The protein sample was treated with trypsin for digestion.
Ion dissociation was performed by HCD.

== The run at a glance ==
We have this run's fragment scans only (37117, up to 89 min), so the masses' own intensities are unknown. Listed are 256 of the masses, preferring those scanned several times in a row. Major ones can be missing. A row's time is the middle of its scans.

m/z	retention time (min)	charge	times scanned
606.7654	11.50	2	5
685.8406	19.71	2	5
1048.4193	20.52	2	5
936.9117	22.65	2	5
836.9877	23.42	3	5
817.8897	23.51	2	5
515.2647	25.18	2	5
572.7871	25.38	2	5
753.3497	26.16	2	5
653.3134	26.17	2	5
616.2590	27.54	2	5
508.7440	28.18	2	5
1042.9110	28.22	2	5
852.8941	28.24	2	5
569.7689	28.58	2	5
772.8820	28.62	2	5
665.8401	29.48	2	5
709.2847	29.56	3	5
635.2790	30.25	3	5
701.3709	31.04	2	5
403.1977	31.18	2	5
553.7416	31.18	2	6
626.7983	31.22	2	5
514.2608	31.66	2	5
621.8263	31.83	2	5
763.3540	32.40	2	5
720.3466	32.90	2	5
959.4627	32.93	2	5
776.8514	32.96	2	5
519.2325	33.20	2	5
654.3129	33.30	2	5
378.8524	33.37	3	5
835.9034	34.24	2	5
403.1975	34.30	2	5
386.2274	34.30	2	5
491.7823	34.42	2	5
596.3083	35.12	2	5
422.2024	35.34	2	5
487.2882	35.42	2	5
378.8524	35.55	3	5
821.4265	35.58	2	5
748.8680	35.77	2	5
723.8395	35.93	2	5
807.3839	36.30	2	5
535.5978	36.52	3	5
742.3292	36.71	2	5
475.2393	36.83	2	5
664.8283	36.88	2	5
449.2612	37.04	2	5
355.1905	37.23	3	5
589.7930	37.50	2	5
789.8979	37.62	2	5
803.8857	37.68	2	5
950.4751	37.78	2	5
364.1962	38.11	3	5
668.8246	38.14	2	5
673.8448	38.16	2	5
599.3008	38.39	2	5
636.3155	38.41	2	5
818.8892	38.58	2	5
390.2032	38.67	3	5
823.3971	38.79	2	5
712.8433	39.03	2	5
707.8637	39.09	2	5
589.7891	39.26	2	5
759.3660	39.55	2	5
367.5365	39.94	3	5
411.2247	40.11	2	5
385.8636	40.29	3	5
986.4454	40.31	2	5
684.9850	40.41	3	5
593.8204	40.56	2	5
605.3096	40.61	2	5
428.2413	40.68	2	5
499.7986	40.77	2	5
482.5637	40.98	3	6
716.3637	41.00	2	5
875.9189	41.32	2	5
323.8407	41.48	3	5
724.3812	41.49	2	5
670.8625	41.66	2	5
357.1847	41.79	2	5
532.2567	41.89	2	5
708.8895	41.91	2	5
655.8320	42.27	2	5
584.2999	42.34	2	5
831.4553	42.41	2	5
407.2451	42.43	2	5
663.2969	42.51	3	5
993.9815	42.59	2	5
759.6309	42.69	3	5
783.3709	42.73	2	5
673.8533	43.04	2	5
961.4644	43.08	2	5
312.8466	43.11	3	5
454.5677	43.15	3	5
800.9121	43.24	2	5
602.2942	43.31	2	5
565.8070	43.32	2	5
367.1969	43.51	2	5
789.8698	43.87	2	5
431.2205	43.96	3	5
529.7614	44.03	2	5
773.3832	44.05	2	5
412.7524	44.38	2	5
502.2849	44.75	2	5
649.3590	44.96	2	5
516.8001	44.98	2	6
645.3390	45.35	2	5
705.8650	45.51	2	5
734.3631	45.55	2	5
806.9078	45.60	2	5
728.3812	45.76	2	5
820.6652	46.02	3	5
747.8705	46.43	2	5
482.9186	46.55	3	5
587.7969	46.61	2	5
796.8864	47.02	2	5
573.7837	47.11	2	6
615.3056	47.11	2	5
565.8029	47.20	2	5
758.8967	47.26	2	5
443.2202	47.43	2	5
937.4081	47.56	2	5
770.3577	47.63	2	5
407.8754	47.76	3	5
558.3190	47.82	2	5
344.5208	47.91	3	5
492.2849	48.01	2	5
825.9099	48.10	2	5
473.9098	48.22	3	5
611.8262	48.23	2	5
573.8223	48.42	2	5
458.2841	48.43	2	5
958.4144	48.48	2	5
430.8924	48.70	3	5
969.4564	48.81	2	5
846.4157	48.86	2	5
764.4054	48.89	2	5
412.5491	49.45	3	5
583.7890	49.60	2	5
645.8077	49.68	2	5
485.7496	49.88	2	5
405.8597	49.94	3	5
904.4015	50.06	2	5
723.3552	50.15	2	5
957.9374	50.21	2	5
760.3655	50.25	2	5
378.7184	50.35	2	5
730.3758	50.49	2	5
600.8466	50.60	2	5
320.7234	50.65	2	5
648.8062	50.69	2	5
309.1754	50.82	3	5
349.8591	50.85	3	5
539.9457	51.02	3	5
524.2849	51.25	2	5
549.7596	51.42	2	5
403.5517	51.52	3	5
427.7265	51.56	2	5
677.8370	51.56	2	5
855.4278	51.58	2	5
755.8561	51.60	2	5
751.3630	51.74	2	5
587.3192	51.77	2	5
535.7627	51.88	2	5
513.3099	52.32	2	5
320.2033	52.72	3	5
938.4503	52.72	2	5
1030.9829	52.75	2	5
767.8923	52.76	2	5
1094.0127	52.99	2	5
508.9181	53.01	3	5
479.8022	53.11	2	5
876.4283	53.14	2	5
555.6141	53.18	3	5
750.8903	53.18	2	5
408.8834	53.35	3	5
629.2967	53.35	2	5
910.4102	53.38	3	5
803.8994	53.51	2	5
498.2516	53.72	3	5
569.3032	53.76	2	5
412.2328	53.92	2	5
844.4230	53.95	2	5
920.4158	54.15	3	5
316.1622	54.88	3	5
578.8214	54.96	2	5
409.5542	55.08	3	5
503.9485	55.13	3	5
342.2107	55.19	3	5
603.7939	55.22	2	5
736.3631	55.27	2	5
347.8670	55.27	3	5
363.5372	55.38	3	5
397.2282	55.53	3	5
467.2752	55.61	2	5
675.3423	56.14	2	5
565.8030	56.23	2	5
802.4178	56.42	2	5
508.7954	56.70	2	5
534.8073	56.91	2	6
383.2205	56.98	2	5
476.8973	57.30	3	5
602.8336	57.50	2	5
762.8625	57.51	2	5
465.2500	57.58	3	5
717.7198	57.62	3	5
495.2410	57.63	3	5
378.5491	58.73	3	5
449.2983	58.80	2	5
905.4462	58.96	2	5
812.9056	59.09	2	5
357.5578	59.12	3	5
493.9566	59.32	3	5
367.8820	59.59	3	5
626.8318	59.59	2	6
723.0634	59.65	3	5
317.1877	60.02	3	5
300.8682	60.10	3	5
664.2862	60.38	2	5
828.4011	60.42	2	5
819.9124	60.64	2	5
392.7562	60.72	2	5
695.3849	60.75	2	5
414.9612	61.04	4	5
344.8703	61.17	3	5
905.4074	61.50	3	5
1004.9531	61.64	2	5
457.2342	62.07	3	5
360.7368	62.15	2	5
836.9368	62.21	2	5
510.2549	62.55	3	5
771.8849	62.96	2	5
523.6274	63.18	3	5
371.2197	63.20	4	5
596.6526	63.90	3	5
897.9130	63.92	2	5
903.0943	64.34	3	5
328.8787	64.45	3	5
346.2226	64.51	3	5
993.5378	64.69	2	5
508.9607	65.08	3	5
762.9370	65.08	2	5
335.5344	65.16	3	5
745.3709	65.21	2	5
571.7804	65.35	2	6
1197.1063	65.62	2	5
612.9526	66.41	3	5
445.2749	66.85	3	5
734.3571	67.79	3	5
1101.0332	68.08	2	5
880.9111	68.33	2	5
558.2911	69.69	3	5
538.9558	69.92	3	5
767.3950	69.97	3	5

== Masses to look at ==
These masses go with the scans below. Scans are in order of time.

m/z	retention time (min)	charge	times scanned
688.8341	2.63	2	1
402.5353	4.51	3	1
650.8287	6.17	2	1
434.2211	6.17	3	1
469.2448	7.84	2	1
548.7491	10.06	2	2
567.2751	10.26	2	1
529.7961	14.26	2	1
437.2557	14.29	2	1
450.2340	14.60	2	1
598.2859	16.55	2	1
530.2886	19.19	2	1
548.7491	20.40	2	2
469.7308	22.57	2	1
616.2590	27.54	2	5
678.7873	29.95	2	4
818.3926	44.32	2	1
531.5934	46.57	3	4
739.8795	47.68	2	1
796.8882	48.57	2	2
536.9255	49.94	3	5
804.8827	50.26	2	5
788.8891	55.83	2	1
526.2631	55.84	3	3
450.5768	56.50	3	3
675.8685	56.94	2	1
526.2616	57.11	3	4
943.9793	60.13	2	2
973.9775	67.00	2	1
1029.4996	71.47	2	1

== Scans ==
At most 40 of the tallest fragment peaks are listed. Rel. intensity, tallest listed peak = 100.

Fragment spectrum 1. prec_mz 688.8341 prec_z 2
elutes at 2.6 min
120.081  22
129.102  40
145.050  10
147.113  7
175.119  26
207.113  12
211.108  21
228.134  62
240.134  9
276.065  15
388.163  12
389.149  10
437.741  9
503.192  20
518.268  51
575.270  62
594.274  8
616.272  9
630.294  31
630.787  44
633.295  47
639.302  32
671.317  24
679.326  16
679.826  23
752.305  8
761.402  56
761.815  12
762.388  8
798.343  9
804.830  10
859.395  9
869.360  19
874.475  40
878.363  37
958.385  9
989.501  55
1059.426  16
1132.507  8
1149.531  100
Peak annotations: y1 175.12, b2-NH3 211.11, b2 228.13, internal-C[+57.0215]D 276.07, b3 388.16, internal-C[+57.0215]DI 389.15, y7++ 437.74, b4 503.19, y4 518.27, y9++ 575.27, b5 616.27, y10-H2O++ 630.29, y10-NH3++ 630.79, y5 633.30, y10++ 639.30, precursor-H2O++ 679.83, b7 859.40, y7 874.48, y8 989.50, y9-NH3 1132.51, y9 1149.53
ID: VQC[+57.0215]DIKDSQQR - 99%

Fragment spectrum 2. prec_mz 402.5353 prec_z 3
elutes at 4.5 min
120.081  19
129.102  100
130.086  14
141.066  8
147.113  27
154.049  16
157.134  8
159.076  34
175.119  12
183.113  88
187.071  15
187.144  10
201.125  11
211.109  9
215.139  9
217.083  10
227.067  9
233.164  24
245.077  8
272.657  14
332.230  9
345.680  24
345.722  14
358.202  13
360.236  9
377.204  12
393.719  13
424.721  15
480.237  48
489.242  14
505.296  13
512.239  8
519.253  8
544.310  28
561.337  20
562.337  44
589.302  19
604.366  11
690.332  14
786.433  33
Peak annotations: y1-H2O 129.10, y1-NH3 130.09, y1 147.11, a2 201.13, b2-H2O 211.11, y6-H2O++ 358.20, y3 377.20, y7++ 424.72, y8-H2O++ 480.24, y8++ 489.24, y4 505.30, y5 604.37
ID: EVEDEVKTEK - 98%

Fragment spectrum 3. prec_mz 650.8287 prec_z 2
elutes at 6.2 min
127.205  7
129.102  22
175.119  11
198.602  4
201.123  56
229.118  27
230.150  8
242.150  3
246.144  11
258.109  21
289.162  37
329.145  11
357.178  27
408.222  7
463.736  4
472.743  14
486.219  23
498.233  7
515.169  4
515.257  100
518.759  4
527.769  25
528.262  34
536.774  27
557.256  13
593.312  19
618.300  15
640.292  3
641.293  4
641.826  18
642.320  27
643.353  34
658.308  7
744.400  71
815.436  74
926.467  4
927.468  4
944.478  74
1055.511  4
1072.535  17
Peak annotations: y1 175.12, a2 201.12, b2 229.12, internal-TK 230.15, internal-LQ 242.15, internal-QE 258.11, y2 289.16, internal-QEA 329.15, b3 357.18, y7++ 408.22, y8-H2O++ 463.74, y8++ 472.74, b4 486.22, y4-NH3 498.23, y4 515.26, y9-H2O++ 527.77, y9-NH3++ 528.26, y9++ 536.77, b5 557.26, y10++ 593.31, b6-H2O 640.29, precursor-H2O++ 641.83, precursor-NH3++ 642.32, y5 643.35, b6 658.31, y6 744.40, y7 815.44, y8-H2O 926.47, y8-H2O isotope 927.47, y8 944.48, y9-NH3 1055.51, y9 1072.54
ID: DLQEATKPENR - 99%

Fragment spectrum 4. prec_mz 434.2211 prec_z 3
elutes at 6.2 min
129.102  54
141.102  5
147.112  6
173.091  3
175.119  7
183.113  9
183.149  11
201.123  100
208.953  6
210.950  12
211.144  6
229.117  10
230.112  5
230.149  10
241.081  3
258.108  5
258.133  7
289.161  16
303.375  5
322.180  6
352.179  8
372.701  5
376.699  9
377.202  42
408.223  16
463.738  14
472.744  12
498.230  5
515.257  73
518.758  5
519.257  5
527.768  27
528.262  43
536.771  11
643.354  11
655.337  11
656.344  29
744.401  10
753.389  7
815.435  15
Same neutral mass as scan 3, at another charge and at about the same time. Recurring here: scan 3's y2, y4, y5, y6, y7, y7++, y8++ and y9++.
Peak annotations: internal-AT 173.09, y1 175.12, a2 201.12, b2 229.12, internal-QE-CO 230.11, internal-TK 230.15, internal-QE 258.11, y4++ 258.13, y2 289.16, y5++ 322.18, y6++ 372.70, y7++ 408.22, y8-H2O++ 463.74, y8++ 472.74, y4-NH3 498.23, y4 515.26, y9-H2O++ 527.77, y9-NH3++ 528.26, y9++ 536.77, y5 643.35, y6 744.40, y7 815.44
ID: DLQEATKPENR - 99%

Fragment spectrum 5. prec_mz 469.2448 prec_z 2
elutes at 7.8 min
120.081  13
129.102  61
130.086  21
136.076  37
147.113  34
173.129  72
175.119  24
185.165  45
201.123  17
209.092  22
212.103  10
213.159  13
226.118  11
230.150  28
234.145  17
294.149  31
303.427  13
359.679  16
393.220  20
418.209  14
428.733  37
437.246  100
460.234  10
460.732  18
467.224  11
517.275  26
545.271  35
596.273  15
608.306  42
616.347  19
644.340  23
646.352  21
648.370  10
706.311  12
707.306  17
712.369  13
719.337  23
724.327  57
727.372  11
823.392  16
Peak annotations: y1-H2O 129.10, y1-NH3 130.09, immonium Y 136.08, y1 147.11, b2-NH3 209.09, b2 226.12, y2-CH4SO 230.15, y2 294.15, y3 393.22, precursor-CH4SO++ 437.25, precursor-H2O++ 460.23, precursor-NH3++ 460.73, a5 517.28, b5 545.27, a6 616.35, b6 644.34, y6-CH4SO 648.37, y6 712.37, b7-CH4SO 727.37
ID: KN[-17.0265]GYVVM[+15.9949]K - 65%

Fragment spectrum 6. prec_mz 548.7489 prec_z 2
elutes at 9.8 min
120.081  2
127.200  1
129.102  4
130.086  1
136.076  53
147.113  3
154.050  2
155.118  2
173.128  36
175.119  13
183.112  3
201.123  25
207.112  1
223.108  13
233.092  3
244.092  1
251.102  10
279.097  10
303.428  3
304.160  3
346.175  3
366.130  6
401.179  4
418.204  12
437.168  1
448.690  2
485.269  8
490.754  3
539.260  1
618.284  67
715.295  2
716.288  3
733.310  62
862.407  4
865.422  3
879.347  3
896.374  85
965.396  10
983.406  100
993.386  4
Peak annotations: immonium Y 136.08, a2 173.13, y1 175.12, b2-H2O 183.11, b2 201.12, internal-SY-CO 223.11, internal-SY-H2O 233.09, internal-EN 244.09, internal-SY 251.10, internal-YD 279.10, y2 304.16, b3-H2O 346.18, internal-SYD 366.13, y3-NH3 401.18, y3 418.20, internal-SYDA 437.17, y7++ 448.69, y5 618.28, y6-H2O 715.30, y6-NH3 716.29, y6 733.31, y7-NH3 879.35, y7 896.37, y8-H2O 965.40, y8 983.41
ID: ISYDAENER - 98%

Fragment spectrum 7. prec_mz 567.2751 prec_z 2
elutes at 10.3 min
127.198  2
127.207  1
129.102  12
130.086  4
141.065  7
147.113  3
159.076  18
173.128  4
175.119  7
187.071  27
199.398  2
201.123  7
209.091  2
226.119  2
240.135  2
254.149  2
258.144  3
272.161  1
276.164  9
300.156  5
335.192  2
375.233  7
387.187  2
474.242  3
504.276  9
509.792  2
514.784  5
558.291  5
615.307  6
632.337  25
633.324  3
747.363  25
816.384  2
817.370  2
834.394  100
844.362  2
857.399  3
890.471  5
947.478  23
Peak annotations: a2 159.08, internal-IS-CO 173.13, y1 175.12, b2 187.07, internal-IS 201.12, a3 272.16, y2 276.16, b3 300.16, y3 375.23, b4 387.19, y8++ 474.24, y4 504.28, y5-NH3 615.31, y5 632.34, y6 747.36, y7-H2O 816.38, y7-NH3 817.37, y7 834.39, y8 947.48
ID: GEISDQEVTR - 99%

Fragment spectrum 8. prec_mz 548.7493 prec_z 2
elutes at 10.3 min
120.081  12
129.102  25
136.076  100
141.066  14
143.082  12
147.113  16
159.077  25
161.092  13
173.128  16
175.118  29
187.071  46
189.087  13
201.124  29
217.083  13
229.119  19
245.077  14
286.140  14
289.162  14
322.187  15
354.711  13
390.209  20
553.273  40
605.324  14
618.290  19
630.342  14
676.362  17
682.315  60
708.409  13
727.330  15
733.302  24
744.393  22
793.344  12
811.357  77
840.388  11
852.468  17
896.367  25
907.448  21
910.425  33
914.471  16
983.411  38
Same precursor as scan 6. Shared peaks include that scan's b2, y1, y5, y6, y7 and y8.
Peak annotations: immonium Y 136.08, a2 173.13, y1 175.12, b2 201.12, y5 618.29, y6 733.30, b7 793.34, y7 896.37, y8 983.41
ID: ISYDAENER - 90%

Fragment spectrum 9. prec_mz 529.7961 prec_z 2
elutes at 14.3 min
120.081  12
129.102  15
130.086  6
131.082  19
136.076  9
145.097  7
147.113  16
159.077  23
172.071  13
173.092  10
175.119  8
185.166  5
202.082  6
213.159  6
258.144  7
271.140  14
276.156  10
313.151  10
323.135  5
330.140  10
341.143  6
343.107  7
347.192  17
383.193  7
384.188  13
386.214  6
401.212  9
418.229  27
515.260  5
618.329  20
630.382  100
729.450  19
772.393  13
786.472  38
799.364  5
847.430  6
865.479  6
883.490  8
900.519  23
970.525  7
Peak annotations: y1-H2O 129.10, y1-NH3 130.09, a2 131.08, y1 147.11, b2 159.08, internal-NG 172.07, internal-VL-CO 185.17, internal-SN 202.08, internal-VL 213.16, y2-H2O 258.14, internal-NGV 271.14, y2 276.16, b4 330.14, y3 347.19, y4 418.23, y6 630.38, y7 729.45, y8 786.47, y9-NH3 883.49, y9 900.52, y10-NH3 970.53
ID: ASNGVVLAAEK - 99%

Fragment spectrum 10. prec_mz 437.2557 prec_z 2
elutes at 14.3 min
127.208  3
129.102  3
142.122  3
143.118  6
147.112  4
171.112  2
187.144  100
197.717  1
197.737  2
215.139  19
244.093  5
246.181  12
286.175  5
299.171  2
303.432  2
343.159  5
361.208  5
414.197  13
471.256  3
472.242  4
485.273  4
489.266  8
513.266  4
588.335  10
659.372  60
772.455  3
Peak annotations: y1-H2O 129.10, internal-AV-CO 143.12, y1 147.11, internal-AV 171.11, a2 187.14, b2 215.14, internal-QD 244.09, y2 246.18, b3 286.18, internal-AVQ 299.17, internal-VQD 343.16, y3 361.21, internal-AVQD 414.20, y4-H2O 471.26, y4-NH3 472.24, y4 489.27, y5 588.34, y6 659.37, y7 772.46
ID: TLAVQDVK - 99%

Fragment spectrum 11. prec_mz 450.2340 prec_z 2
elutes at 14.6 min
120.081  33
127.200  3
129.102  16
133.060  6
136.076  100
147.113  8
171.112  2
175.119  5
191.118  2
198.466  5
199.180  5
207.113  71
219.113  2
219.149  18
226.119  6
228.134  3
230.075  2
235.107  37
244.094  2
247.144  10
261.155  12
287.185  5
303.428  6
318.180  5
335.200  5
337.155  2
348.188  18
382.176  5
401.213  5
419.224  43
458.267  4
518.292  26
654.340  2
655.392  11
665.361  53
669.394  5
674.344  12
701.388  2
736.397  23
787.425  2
Peak annotations: immonium F 120.08, y1-H2O 129.10, immonium Y 136.08, y1 147.11, internal-VA 171.11, internal-AF-CO 191.12, a2 207.11, internal-AF 219.11, internal-FV-CO 219.15, b2 235.11, internal-FV 247.14, y2 261.16, internal-AFV 318.18, y3 348.19, b3 382.18, y4-H2O 401.21, y4 419.22, y5 518.29, y6 665.36, y7 736.40
ID: YAFVASNK - 99%

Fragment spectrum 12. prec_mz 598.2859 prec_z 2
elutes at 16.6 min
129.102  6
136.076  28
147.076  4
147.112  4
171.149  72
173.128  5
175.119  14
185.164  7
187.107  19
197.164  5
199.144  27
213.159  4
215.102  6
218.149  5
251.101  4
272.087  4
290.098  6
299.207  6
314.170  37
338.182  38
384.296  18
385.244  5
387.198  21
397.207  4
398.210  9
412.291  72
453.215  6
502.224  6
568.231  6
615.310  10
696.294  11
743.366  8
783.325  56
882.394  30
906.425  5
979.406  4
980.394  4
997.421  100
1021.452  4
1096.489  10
Peak annotations: immonium Y 136.08, a2 171.15, y1 175.12, internal-VS 187.11, b2 199.14, internal-VD 215.10, b3 314.17, y2 338.18, y4 568.23, y5 696.29, y6 783.33, y7 882.39, y8-H2O 979.41, y8-NH3 980.39, y8 997.42, b9 1021.45, y9 1096.49
ID: VVDVSQDDYR - 99%

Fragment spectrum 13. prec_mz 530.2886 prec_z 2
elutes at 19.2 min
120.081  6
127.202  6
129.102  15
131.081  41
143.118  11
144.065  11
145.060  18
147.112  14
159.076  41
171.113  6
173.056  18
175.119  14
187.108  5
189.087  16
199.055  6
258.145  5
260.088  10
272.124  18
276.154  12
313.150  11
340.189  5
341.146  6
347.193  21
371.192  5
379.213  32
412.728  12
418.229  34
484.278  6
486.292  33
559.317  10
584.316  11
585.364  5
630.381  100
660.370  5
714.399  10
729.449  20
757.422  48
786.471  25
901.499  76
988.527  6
Against scan 9, the neutral mass is about 0.98 Da heavier. Recurring here: scan 9's b2, y1, y2, y3, y4, y6, y7 and y8. Shifted by that mass: scan 9's y9 to 901.50.
Peak annotations: y1-H2O 129.10, a2 131.08, internal-N[+0.9840]G-CO 145.06, y1 147.11, b2 159.08, internal-N[+0.9840]G 173.06, y2-H2O 258.15, internal-SN[+0.9840]G 260.09, internal-N[+0.9840]GV 272.12, y2 276.15, y3 347.19, internal-N[+0.9840]GVV 371.19, y4 418.23, y6 630.38, y7 729.45, y8 786.47, y9 901.50, y10 988.53
ID: ASN[+0.9840]GVVLAAEK - 99%

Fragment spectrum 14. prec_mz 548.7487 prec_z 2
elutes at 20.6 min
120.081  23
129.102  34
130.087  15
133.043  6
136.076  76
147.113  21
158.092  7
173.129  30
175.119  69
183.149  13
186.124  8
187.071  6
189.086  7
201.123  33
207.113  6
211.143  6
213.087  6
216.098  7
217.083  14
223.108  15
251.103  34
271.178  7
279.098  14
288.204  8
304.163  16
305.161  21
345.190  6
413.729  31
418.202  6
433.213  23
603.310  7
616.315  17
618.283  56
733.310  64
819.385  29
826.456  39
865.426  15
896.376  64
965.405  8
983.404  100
Same precursor as scan 6, but 11 min later. The peaks in common include that scan's b2, y1, y2, y3, y5, y6, y7 and y8.
Peak annotations: immonium Y 136.08, y1-NH3 158.09, a2 173.13, y1 175.12, internal-DA 187.07, b2 201.12, internal-SY-CO 223.11, internal-SY 251.10, internal-YD 279.10, y2 304.16, y3 418.20, y5 618.28, y6 733.31, y7 896.38, y8 983.40
ID: ISYDAENER - 98%

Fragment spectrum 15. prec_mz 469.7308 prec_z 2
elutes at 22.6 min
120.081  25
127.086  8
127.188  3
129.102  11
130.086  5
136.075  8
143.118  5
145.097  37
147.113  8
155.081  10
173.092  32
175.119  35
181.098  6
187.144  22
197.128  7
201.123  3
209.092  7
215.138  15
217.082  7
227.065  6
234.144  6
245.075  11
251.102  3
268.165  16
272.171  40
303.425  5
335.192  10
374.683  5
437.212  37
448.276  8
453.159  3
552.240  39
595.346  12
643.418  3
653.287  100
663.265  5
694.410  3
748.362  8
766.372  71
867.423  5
Peak annotations: immonium F 120.08, a2 145.10, b2-H2O 155.08, b2 173.09, y1 175.12, internal-TL-CO 187.14, internal-TL-H2O 197.13, internal-TL 215.14, internal-TD 217.08, b3-H2O 268.17, y6-H2O++ 374.68, y3 437.21, y4 552.24, y5 653.29, y6-H2O 748.36, y6 766.37, y7 867.42
ID: ATLTDFDR - 99%
Apparently also in the isolation window: EDVFITSK, 2+, precursor 469.75. Ions: y1 147.11, y2 234.14, b2 245.08, y3 335.19, y4 448.28, y5 595.35, y6 694.41

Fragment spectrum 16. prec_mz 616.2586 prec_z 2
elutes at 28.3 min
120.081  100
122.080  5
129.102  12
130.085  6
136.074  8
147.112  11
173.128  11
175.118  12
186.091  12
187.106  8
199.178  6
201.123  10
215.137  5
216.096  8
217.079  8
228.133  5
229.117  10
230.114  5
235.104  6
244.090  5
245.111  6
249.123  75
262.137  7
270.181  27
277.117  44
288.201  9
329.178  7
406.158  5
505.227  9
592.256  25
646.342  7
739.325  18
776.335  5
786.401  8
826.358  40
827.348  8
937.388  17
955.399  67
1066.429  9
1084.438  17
Peak annotations: immonium F 120.08, y1-H2O 129.10, y1-NH3 130.09, y1 147.11, internal-ES 217.08, y2-NH3 245.11, a2 249.12, y2 262.14, b2 277.12, b3 406.16, y4 505.23, y5 592.26, y6 739.33, y7 826.36, y8-H2O 937.39, y8 955.40, y9-H2O 1066.43, y9 1084.44
ID: FEESFSNEDK - 99%

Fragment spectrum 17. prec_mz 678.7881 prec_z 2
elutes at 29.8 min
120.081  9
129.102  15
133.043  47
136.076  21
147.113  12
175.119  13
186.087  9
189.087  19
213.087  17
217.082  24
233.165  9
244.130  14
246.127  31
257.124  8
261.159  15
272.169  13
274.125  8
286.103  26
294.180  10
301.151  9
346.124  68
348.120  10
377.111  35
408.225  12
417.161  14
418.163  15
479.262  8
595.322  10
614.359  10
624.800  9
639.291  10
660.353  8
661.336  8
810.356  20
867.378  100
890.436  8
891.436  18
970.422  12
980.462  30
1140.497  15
Peak annotations: immonium F 120.08, y1-H2O 129.10, immonium C(cam) 133.04, y1 147.11, internal-AN 186.09, a2 189.09, b2 217.08, y2 294.18, b3 377.11, y3 408.23, y4 479.26, y5 639.29, y7 810.36, y8 867.38, y9 980.46, y10 1140.50
ID: SEC[+57.0215]LGGNC[+57.0215]ANFK - 99%

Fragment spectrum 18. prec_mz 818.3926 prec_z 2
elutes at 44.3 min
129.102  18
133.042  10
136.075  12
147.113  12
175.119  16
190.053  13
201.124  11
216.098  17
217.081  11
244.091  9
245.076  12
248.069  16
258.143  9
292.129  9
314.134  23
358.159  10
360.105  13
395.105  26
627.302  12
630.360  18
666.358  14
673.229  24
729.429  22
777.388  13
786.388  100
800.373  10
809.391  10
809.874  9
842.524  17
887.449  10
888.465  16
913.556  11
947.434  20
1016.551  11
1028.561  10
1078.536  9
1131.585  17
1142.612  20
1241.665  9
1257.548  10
Peak annotations: y1-H2O 129.10, a1 133.04, y1 147.11, b2 248.07, y2-NH3 258.14, b3 395.11, y5 630.36, y6 729.43, precursor-H2O++ 809.39, precursor-NH3++ 809.87, y7 842.52, y8 913.56, y9 1028.56, y10 1142.61, y11 1241.67
ID: C[+57.0215]SM[+15.9949]VNDAIVNQIQK - 99%

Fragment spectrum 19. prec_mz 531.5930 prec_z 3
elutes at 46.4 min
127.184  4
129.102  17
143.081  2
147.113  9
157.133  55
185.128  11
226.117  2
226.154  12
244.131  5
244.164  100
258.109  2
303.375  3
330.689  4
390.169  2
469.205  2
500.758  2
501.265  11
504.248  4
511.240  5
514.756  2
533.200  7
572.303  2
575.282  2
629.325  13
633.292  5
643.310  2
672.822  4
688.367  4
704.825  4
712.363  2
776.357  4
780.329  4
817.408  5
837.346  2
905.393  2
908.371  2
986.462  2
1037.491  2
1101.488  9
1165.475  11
Peak annotations: y1-H2O 129.10, internal-AA 143.08, y1 147.11, a2 157.13, b2 185.13, y2-H2O 226.15, internal-DK 244.13, y2 244.16, internal-AAD 258.11, internal-M[+15.9949]IE 390.17, y5 501.27, internal-IDKM[+15.9949] 504.25, b9++ 511.24, y6 572.30, b5 575.28, y7 629.33, y13-CH4SO++ 672.82, b6 688.37, y13++ 704.83, y8-CH4SO 712.36, y8 776.36, b7 817.41, y9 905.39
ID: AIDKM[+15.9949]IEM[+15.9949]GAAADPK - 99%

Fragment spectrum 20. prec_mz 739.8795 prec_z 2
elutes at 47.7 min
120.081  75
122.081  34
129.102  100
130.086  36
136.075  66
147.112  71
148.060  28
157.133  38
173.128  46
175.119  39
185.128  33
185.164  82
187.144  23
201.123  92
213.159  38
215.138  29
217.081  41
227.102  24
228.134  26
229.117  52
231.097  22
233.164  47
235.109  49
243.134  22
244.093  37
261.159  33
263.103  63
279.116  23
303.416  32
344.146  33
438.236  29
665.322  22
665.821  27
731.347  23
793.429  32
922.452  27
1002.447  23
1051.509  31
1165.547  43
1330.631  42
Peak annotations: y1-H2O 129.10, y1-NH3 130.09, immonium Y 136.08, y1 147.11, a2 173.13, b2 201.12, internal-GIG 228.13, y4 438.24, y8 793.43, y9 922.45, y10 1051.51, y11 1165.55
ID: LSINEENAGIGYAK - 50% or ISINEENAGIGYAK - 50%
Leucine and isoleucine cannot be told apart here.

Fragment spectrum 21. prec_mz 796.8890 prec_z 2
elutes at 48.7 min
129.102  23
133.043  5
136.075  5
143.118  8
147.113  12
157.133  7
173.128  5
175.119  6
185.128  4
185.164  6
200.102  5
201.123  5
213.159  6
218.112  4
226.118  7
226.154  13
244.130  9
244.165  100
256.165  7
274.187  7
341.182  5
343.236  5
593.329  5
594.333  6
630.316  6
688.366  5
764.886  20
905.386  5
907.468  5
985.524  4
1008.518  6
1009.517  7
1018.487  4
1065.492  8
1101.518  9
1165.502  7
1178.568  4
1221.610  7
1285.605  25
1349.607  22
Same neutral mass as scan 19, at another charge, but 2 min later. Shared peaks include scan 19's b2, b6, y1, y2 and y9.
Peak annotations: y1-H2O 129.10, y1 147.11, a2 157.13, b2 185.13, internal-GAA 200.10, y2-H2O 226.15, internal-DK 244.13, y2 244.17, y3-H2O 341.18, b6 688.37, precursor-CH4SO++ 764.89, y9 905.39, y10 1018.49, y11-CH4SO 1101.52, y11 1165.50, b13-CH4SO 1285.61, b13 1349.61
ID: AIDKM[+15.9949]IEM[+15.9949]GAAADPK - 90%

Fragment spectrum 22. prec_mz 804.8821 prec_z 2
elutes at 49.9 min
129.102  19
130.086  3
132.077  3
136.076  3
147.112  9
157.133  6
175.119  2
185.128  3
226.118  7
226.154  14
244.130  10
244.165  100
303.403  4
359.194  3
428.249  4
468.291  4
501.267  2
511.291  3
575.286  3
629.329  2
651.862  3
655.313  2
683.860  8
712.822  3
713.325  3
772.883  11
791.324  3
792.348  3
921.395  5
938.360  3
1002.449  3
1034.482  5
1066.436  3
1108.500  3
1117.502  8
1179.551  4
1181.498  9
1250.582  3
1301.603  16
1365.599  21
Relative to scan 21, the neutral mass is about 15.99 Da heavier. Recurring here: scan 21's b2, y1 and y2. Moved by the same mass: that scan's b13 to 1365.60, y10 to 1034.48.
Peak annotations: y1-H2O 129.10, y1-NH3 130.09, y1 147.11, a2 157.13, b2 185.13, y2-H2O 226.15, internal-DK 244.13, y2 244.17, y3 359.19, b4 428.25, y5 501.27, b5 575.29, y7 629.33, y12++ 655.31, y13++ 712.82, y13++ isotope 713.33, precursor-CH4SO++ 772.88, y8 792.35, y9 921.40, y10 1034.48, b10 1108.50, b11 1179.55, b12 1250.58, b13-CH4SO 1301.60, b13 1365.60
ID: AIDKM[+15.9949]IEM[+31.9898]GAAADPK - 90%

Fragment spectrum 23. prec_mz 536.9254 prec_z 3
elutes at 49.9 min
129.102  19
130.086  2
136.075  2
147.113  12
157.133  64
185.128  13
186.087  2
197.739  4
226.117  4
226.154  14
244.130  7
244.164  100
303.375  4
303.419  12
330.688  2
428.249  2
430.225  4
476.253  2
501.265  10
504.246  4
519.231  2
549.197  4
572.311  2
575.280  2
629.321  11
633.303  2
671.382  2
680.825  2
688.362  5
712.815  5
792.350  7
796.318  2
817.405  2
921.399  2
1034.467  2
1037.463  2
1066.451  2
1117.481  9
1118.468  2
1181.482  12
The same neutral mass as scan 22, in a different charge state and at about the same time. The peaks in common include that scan's y1, y2, y5, y7, y8, y9, y10 and y13++.
Peak annotations: y1-H2O 129.10, y1-NH3 130.09, y1 147.11, a2 157.13, b2 185.13, y2-H2O 226.15, y2 244.16, b4 428.25, y4 430.23, y5 501.27, internal-IDKM[+15.9949] 504.25, b9++ 519.23, y6 572.31, b5 575.28, y7 629.32, b6 688.36, y13++ 712.82, y8 792.35, b7 817.41, y9 921.40, y10 1034.47, b9 1037.46
ID: AIDKM[+15.9949]IEM[+31.9898]GAAADPK - 90%

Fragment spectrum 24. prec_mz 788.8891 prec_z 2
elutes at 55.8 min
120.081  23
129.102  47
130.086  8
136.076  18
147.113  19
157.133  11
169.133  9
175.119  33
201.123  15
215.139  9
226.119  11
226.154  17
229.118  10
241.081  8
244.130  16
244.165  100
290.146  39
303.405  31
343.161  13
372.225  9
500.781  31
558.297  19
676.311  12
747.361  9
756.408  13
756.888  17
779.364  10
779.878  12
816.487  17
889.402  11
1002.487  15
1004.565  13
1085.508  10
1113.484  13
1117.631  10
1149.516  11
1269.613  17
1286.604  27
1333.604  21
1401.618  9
Against scan 19, the neutral mass is about 15.99 Da lighter. The peaks in common include that scan's y1 and y2. Shifted by that mass: scan 19's y9 to 889.40.
Peak annotations: y1-H2O 129.10, y1-NH3 130.09, y1 147.11, a2 157.13, y2-H2O 226.15, y2 244.17, precursor-CH4SO++ 756.89, precursor-H2O++ 779.88, y9 889.40, y10 1002.49, y11 1149.52, b13-CH4SO 1269.61, b13 1333.60
ID: AIDKM[+15.9949]IEMGAAADPK - 90%

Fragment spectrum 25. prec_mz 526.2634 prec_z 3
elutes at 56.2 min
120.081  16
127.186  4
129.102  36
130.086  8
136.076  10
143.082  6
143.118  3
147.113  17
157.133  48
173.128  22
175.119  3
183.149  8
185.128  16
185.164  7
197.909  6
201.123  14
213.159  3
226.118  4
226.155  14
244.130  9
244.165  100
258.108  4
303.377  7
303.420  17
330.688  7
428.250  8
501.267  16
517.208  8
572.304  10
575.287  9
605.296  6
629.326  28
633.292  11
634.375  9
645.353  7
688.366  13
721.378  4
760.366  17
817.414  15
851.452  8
Against scan 19, this peptide measures about 15.99 Da lighter. The peaks in common include scan 19's b5, b6, b7, y1, y2, y5, y6 and y7. Shifted by that mass: that scan's y8 to 760.37.
Peak annotations: y1-H2O 129.10, y1-NH3 130.09, internal-AA 143.08, y1 147.11, a2 157.13, b2 185.13, y2-H2O 226.16, internal-DK 244.13, y2 244.17, internal-AAD 258.11, b4 428.25, y5 501.27, y6 572.30, b5 575.29, y7 629.33, b6 688.37, y8 760.37, b7 817.41
ID: AIDKM[+15.9949]IEMGAAADPK - 99%

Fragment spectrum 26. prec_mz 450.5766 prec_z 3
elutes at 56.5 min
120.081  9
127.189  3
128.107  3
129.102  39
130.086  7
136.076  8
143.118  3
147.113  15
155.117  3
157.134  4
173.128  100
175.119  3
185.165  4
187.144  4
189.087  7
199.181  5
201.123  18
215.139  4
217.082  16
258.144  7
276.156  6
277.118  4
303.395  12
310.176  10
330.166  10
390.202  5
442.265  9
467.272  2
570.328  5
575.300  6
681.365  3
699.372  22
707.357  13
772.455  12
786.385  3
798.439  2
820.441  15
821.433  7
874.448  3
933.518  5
Peak annotations: y1-H2O 129.10, y1-NH3 130.09, y1 147.11, a2 173.13, internal-ST 189.09, b2 201.12, internal-SE 217.08, y2-H2O 258.14, y2 276.16, internal-SEI 330.17, y10++ 575.30, y6 707.36, y7 820.44, y8 933.52
ID: TVSEILSTKDEK - 99%

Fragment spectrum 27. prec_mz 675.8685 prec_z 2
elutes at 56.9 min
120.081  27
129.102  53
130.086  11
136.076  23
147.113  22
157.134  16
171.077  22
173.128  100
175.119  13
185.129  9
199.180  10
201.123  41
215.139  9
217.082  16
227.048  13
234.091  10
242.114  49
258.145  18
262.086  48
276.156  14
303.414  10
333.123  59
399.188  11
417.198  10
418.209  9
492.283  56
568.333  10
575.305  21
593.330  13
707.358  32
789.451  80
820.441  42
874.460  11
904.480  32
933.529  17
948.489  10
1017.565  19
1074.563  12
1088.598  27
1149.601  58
Peak annotations: y1-H2O 129.10, y1-NH3 130.09, y1 147.11, a2 173.13, b2 201.12, y2-H2O 258.15, y2 276.16, b4-H2O 399.19, b4 417.20, y10++ 575.31, y6 707.36, y7 820.44, y8 933.53, b10 1074.56, y10 1149.60
ID: TVSEILSTKDEK selected as M+1 - 99%

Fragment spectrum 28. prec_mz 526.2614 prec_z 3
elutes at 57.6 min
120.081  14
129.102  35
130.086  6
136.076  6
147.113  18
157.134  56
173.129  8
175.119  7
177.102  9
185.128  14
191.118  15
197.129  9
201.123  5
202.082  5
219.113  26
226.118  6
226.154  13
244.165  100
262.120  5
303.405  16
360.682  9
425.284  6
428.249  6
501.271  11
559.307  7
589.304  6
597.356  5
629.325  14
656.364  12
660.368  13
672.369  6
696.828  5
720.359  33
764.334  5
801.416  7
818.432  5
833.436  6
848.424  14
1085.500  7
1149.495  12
The same precursor as scan 25. A modification may sit on another residue here, which would move the fragments between the two sites. Recurring here: scan 25's b2, b4, y1, y2, y5 and y7.
Peak annotations: y1-H2O 129.10, y1-NH3 130.09, y1 147.11, a2 157.13, b2 185.13, y2-H2O 226.15, y2 244.17, b4 428.25, y5 501.27, y7 629.33, b6 672.37, y13++ 696.83, b7 801.42
ID: AIDKMIEM[+15.9949]GAAADPK - 99%

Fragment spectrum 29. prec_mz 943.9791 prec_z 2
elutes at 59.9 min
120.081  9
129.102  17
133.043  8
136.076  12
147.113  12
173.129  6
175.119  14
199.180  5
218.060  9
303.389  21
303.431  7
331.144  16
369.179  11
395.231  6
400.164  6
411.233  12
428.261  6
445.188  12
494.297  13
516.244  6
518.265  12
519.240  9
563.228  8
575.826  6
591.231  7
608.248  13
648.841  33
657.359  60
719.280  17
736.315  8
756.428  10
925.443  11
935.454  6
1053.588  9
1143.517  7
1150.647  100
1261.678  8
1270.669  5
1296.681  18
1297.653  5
Peak annotations: y1-H2O 129.10, a1 133.04, immonium Y 136.08, y1 147.11, b2 218.06, b3 331.14, internal-PPTV 395.23, b4 445.19, internal-PPTVV 494.30, y12++ 575.83, b5-NH3 591.23, b5 608.25, y7 657.36, b6-NH3 719.28, b6 736.32, y8 756.43, y11 1053.59, y12 1150.65, y13-NH3 1261.68
ID: C[+57.0215]GINYQPPTVVPGGDLAK selected as M+1 - 90%

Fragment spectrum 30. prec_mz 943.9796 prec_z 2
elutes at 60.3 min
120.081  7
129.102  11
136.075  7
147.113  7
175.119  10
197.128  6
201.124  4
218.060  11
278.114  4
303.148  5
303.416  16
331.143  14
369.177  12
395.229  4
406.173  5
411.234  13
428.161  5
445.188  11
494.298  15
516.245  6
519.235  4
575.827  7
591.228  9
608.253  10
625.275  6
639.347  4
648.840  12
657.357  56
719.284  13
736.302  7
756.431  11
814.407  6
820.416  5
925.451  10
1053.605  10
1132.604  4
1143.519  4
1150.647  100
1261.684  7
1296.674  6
Peak annotations: y1-H2O 129.10, immonium Y 136.08, y1 147.11, internal-VP 197.13, y2-NH3 201.12, b2 218.06, internal-NY 278.11, a3 303.15, b3 331.14, internal-PPTV 395.23, internal-NYQ 406.17, b4-NH3 428.16, b4 445.19, internal-PPTVV 494.30, y12++ 575.83, b5-NH3 591.23, b5 608.25, y7-H2O 639.35, y7 657.36, b6-NH3 719.28, b6 736.30, y8 756.43, y11 1053.61, y12 1150.65, y13-NH3 1261.68
ID: C[+57.0215]GINYQPPTVVPGGDLAK selected as M+1 - 90%

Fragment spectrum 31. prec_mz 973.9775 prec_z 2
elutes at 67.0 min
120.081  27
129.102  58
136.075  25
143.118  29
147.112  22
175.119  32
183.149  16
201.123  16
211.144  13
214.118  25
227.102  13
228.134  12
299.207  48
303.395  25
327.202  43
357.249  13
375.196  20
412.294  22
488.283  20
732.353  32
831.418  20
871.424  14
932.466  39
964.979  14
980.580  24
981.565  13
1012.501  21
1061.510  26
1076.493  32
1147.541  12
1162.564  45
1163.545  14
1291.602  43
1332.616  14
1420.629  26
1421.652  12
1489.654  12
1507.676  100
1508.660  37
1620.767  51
Peak annotations: a2 129.10, y1 175.12, internal-IS 201.12, b3 214.12, a4 299.21, b4 327.20, y3 375.20, y4 488.28, y6 732.35, y7 831.42, y8 932.47, precursor-H2O++ 964.98, y9 1061.51, y10 1162.56, y11 1291.60, y12 1420.63, y13-H2O 1489.65, y13 1507.68, y14 1620.77
ID: GVGIISEETETVEDIAER - 99%

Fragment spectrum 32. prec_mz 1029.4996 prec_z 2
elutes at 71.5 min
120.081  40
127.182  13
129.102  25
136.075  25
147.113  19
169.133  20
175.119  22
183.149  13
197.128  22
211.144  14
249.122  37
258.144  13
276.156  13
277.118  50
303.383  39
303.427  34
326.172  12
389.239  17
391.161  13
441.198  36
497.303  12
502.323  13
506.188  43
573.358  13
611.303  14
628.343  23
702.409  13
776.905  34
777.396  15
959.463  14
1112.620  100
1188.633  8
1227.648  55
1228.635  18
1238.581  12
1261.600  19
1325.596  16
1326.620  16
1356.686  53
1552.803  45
Peak annotations: immonium F 120.08, y1-H2O 129.10, y1 147.11, internal-PV-CO 169.13, internal-PV 197.13, a2 249.12, y2-H2O 258.14, y2 276.16, b2 277.12, internal-PVE 326.17, y3 389.24, b3 391.16, internal-DPVE 441.20, y4 502.32, b4 506.19, y5 573.36, internal-PAEIEA 611.30, y6 702.41, y14++ 776.91, y10 1112.62, y11 1227.65, y12 1356.69, y14 1552.80
ID: FENDPVEDPAEIEALIEK - 99%

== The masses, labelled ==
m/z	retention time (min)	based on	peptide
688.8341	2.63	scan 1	VQC[+57.0215]DIKDSQQR
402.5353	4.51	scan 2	EVEDEVKTEK
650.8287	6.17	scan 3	DLQEATKPENR
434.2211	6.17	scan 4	DLQEATKPENR
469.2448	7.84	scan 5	KN[-17.0265]GYVVM[+15.9949]K (uncertain)
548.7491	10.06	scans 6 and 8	ISYDAENER
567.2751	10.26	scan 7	GEISDQEVTR
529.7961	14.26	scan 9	ASNGVVLAAEK
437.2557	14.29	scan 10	TLAVQDVK
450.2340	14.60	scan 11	YAFVASNK
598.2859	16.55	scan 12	VVDVSQDDYR
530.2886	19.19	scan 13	ASN[+0.9840]GVVLAAEK
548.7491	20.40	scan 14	ISYDAENER
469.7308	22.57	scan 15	ATLTDFDR
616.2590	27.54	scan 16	FEESFSNEDK
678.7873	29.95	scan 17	SEC[+57.0215]LGGNC[+57.0215]ANFK
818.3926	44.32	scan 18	C[+57.0215]SM[+15.9949]VNDAIVNQIQK
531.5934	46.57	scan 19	AIDKM[+15.9949]IEM[+15.9949]GAAADPK
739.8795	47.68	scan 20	LSINEENAGIGYAK (I or L uncertain)
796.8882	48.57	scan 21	AIDKM[+15.9949]IEM[+15.9949]GAAADPK
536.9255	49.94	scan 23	AIDKM[+15.9949]IEM[+31.9898]GAAADPK
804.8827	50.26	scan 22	AIDKM[+15.9949]IEM[+31.9898]GAAADPK
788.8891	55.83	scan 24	AIDKM[+15.9949]IEMGAAADPK
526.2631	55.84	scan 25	AIDKM[+15.9949]IEMGAAADPK
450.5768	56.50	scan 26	TVSEILSTKDEK
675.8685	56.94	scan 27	TVSEILSTKDEK selected as M+1
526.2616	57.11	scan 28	AIDKMIEM[+15.9949]GAAADPK
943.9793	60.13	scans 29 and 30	C[+57.0215]GINYQPPTVVPGGDLAK selected as M+1
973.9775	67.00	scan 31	GVGIISEETETVEDIAER
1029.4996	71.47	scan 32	FENDPVEDPAEIEALIEK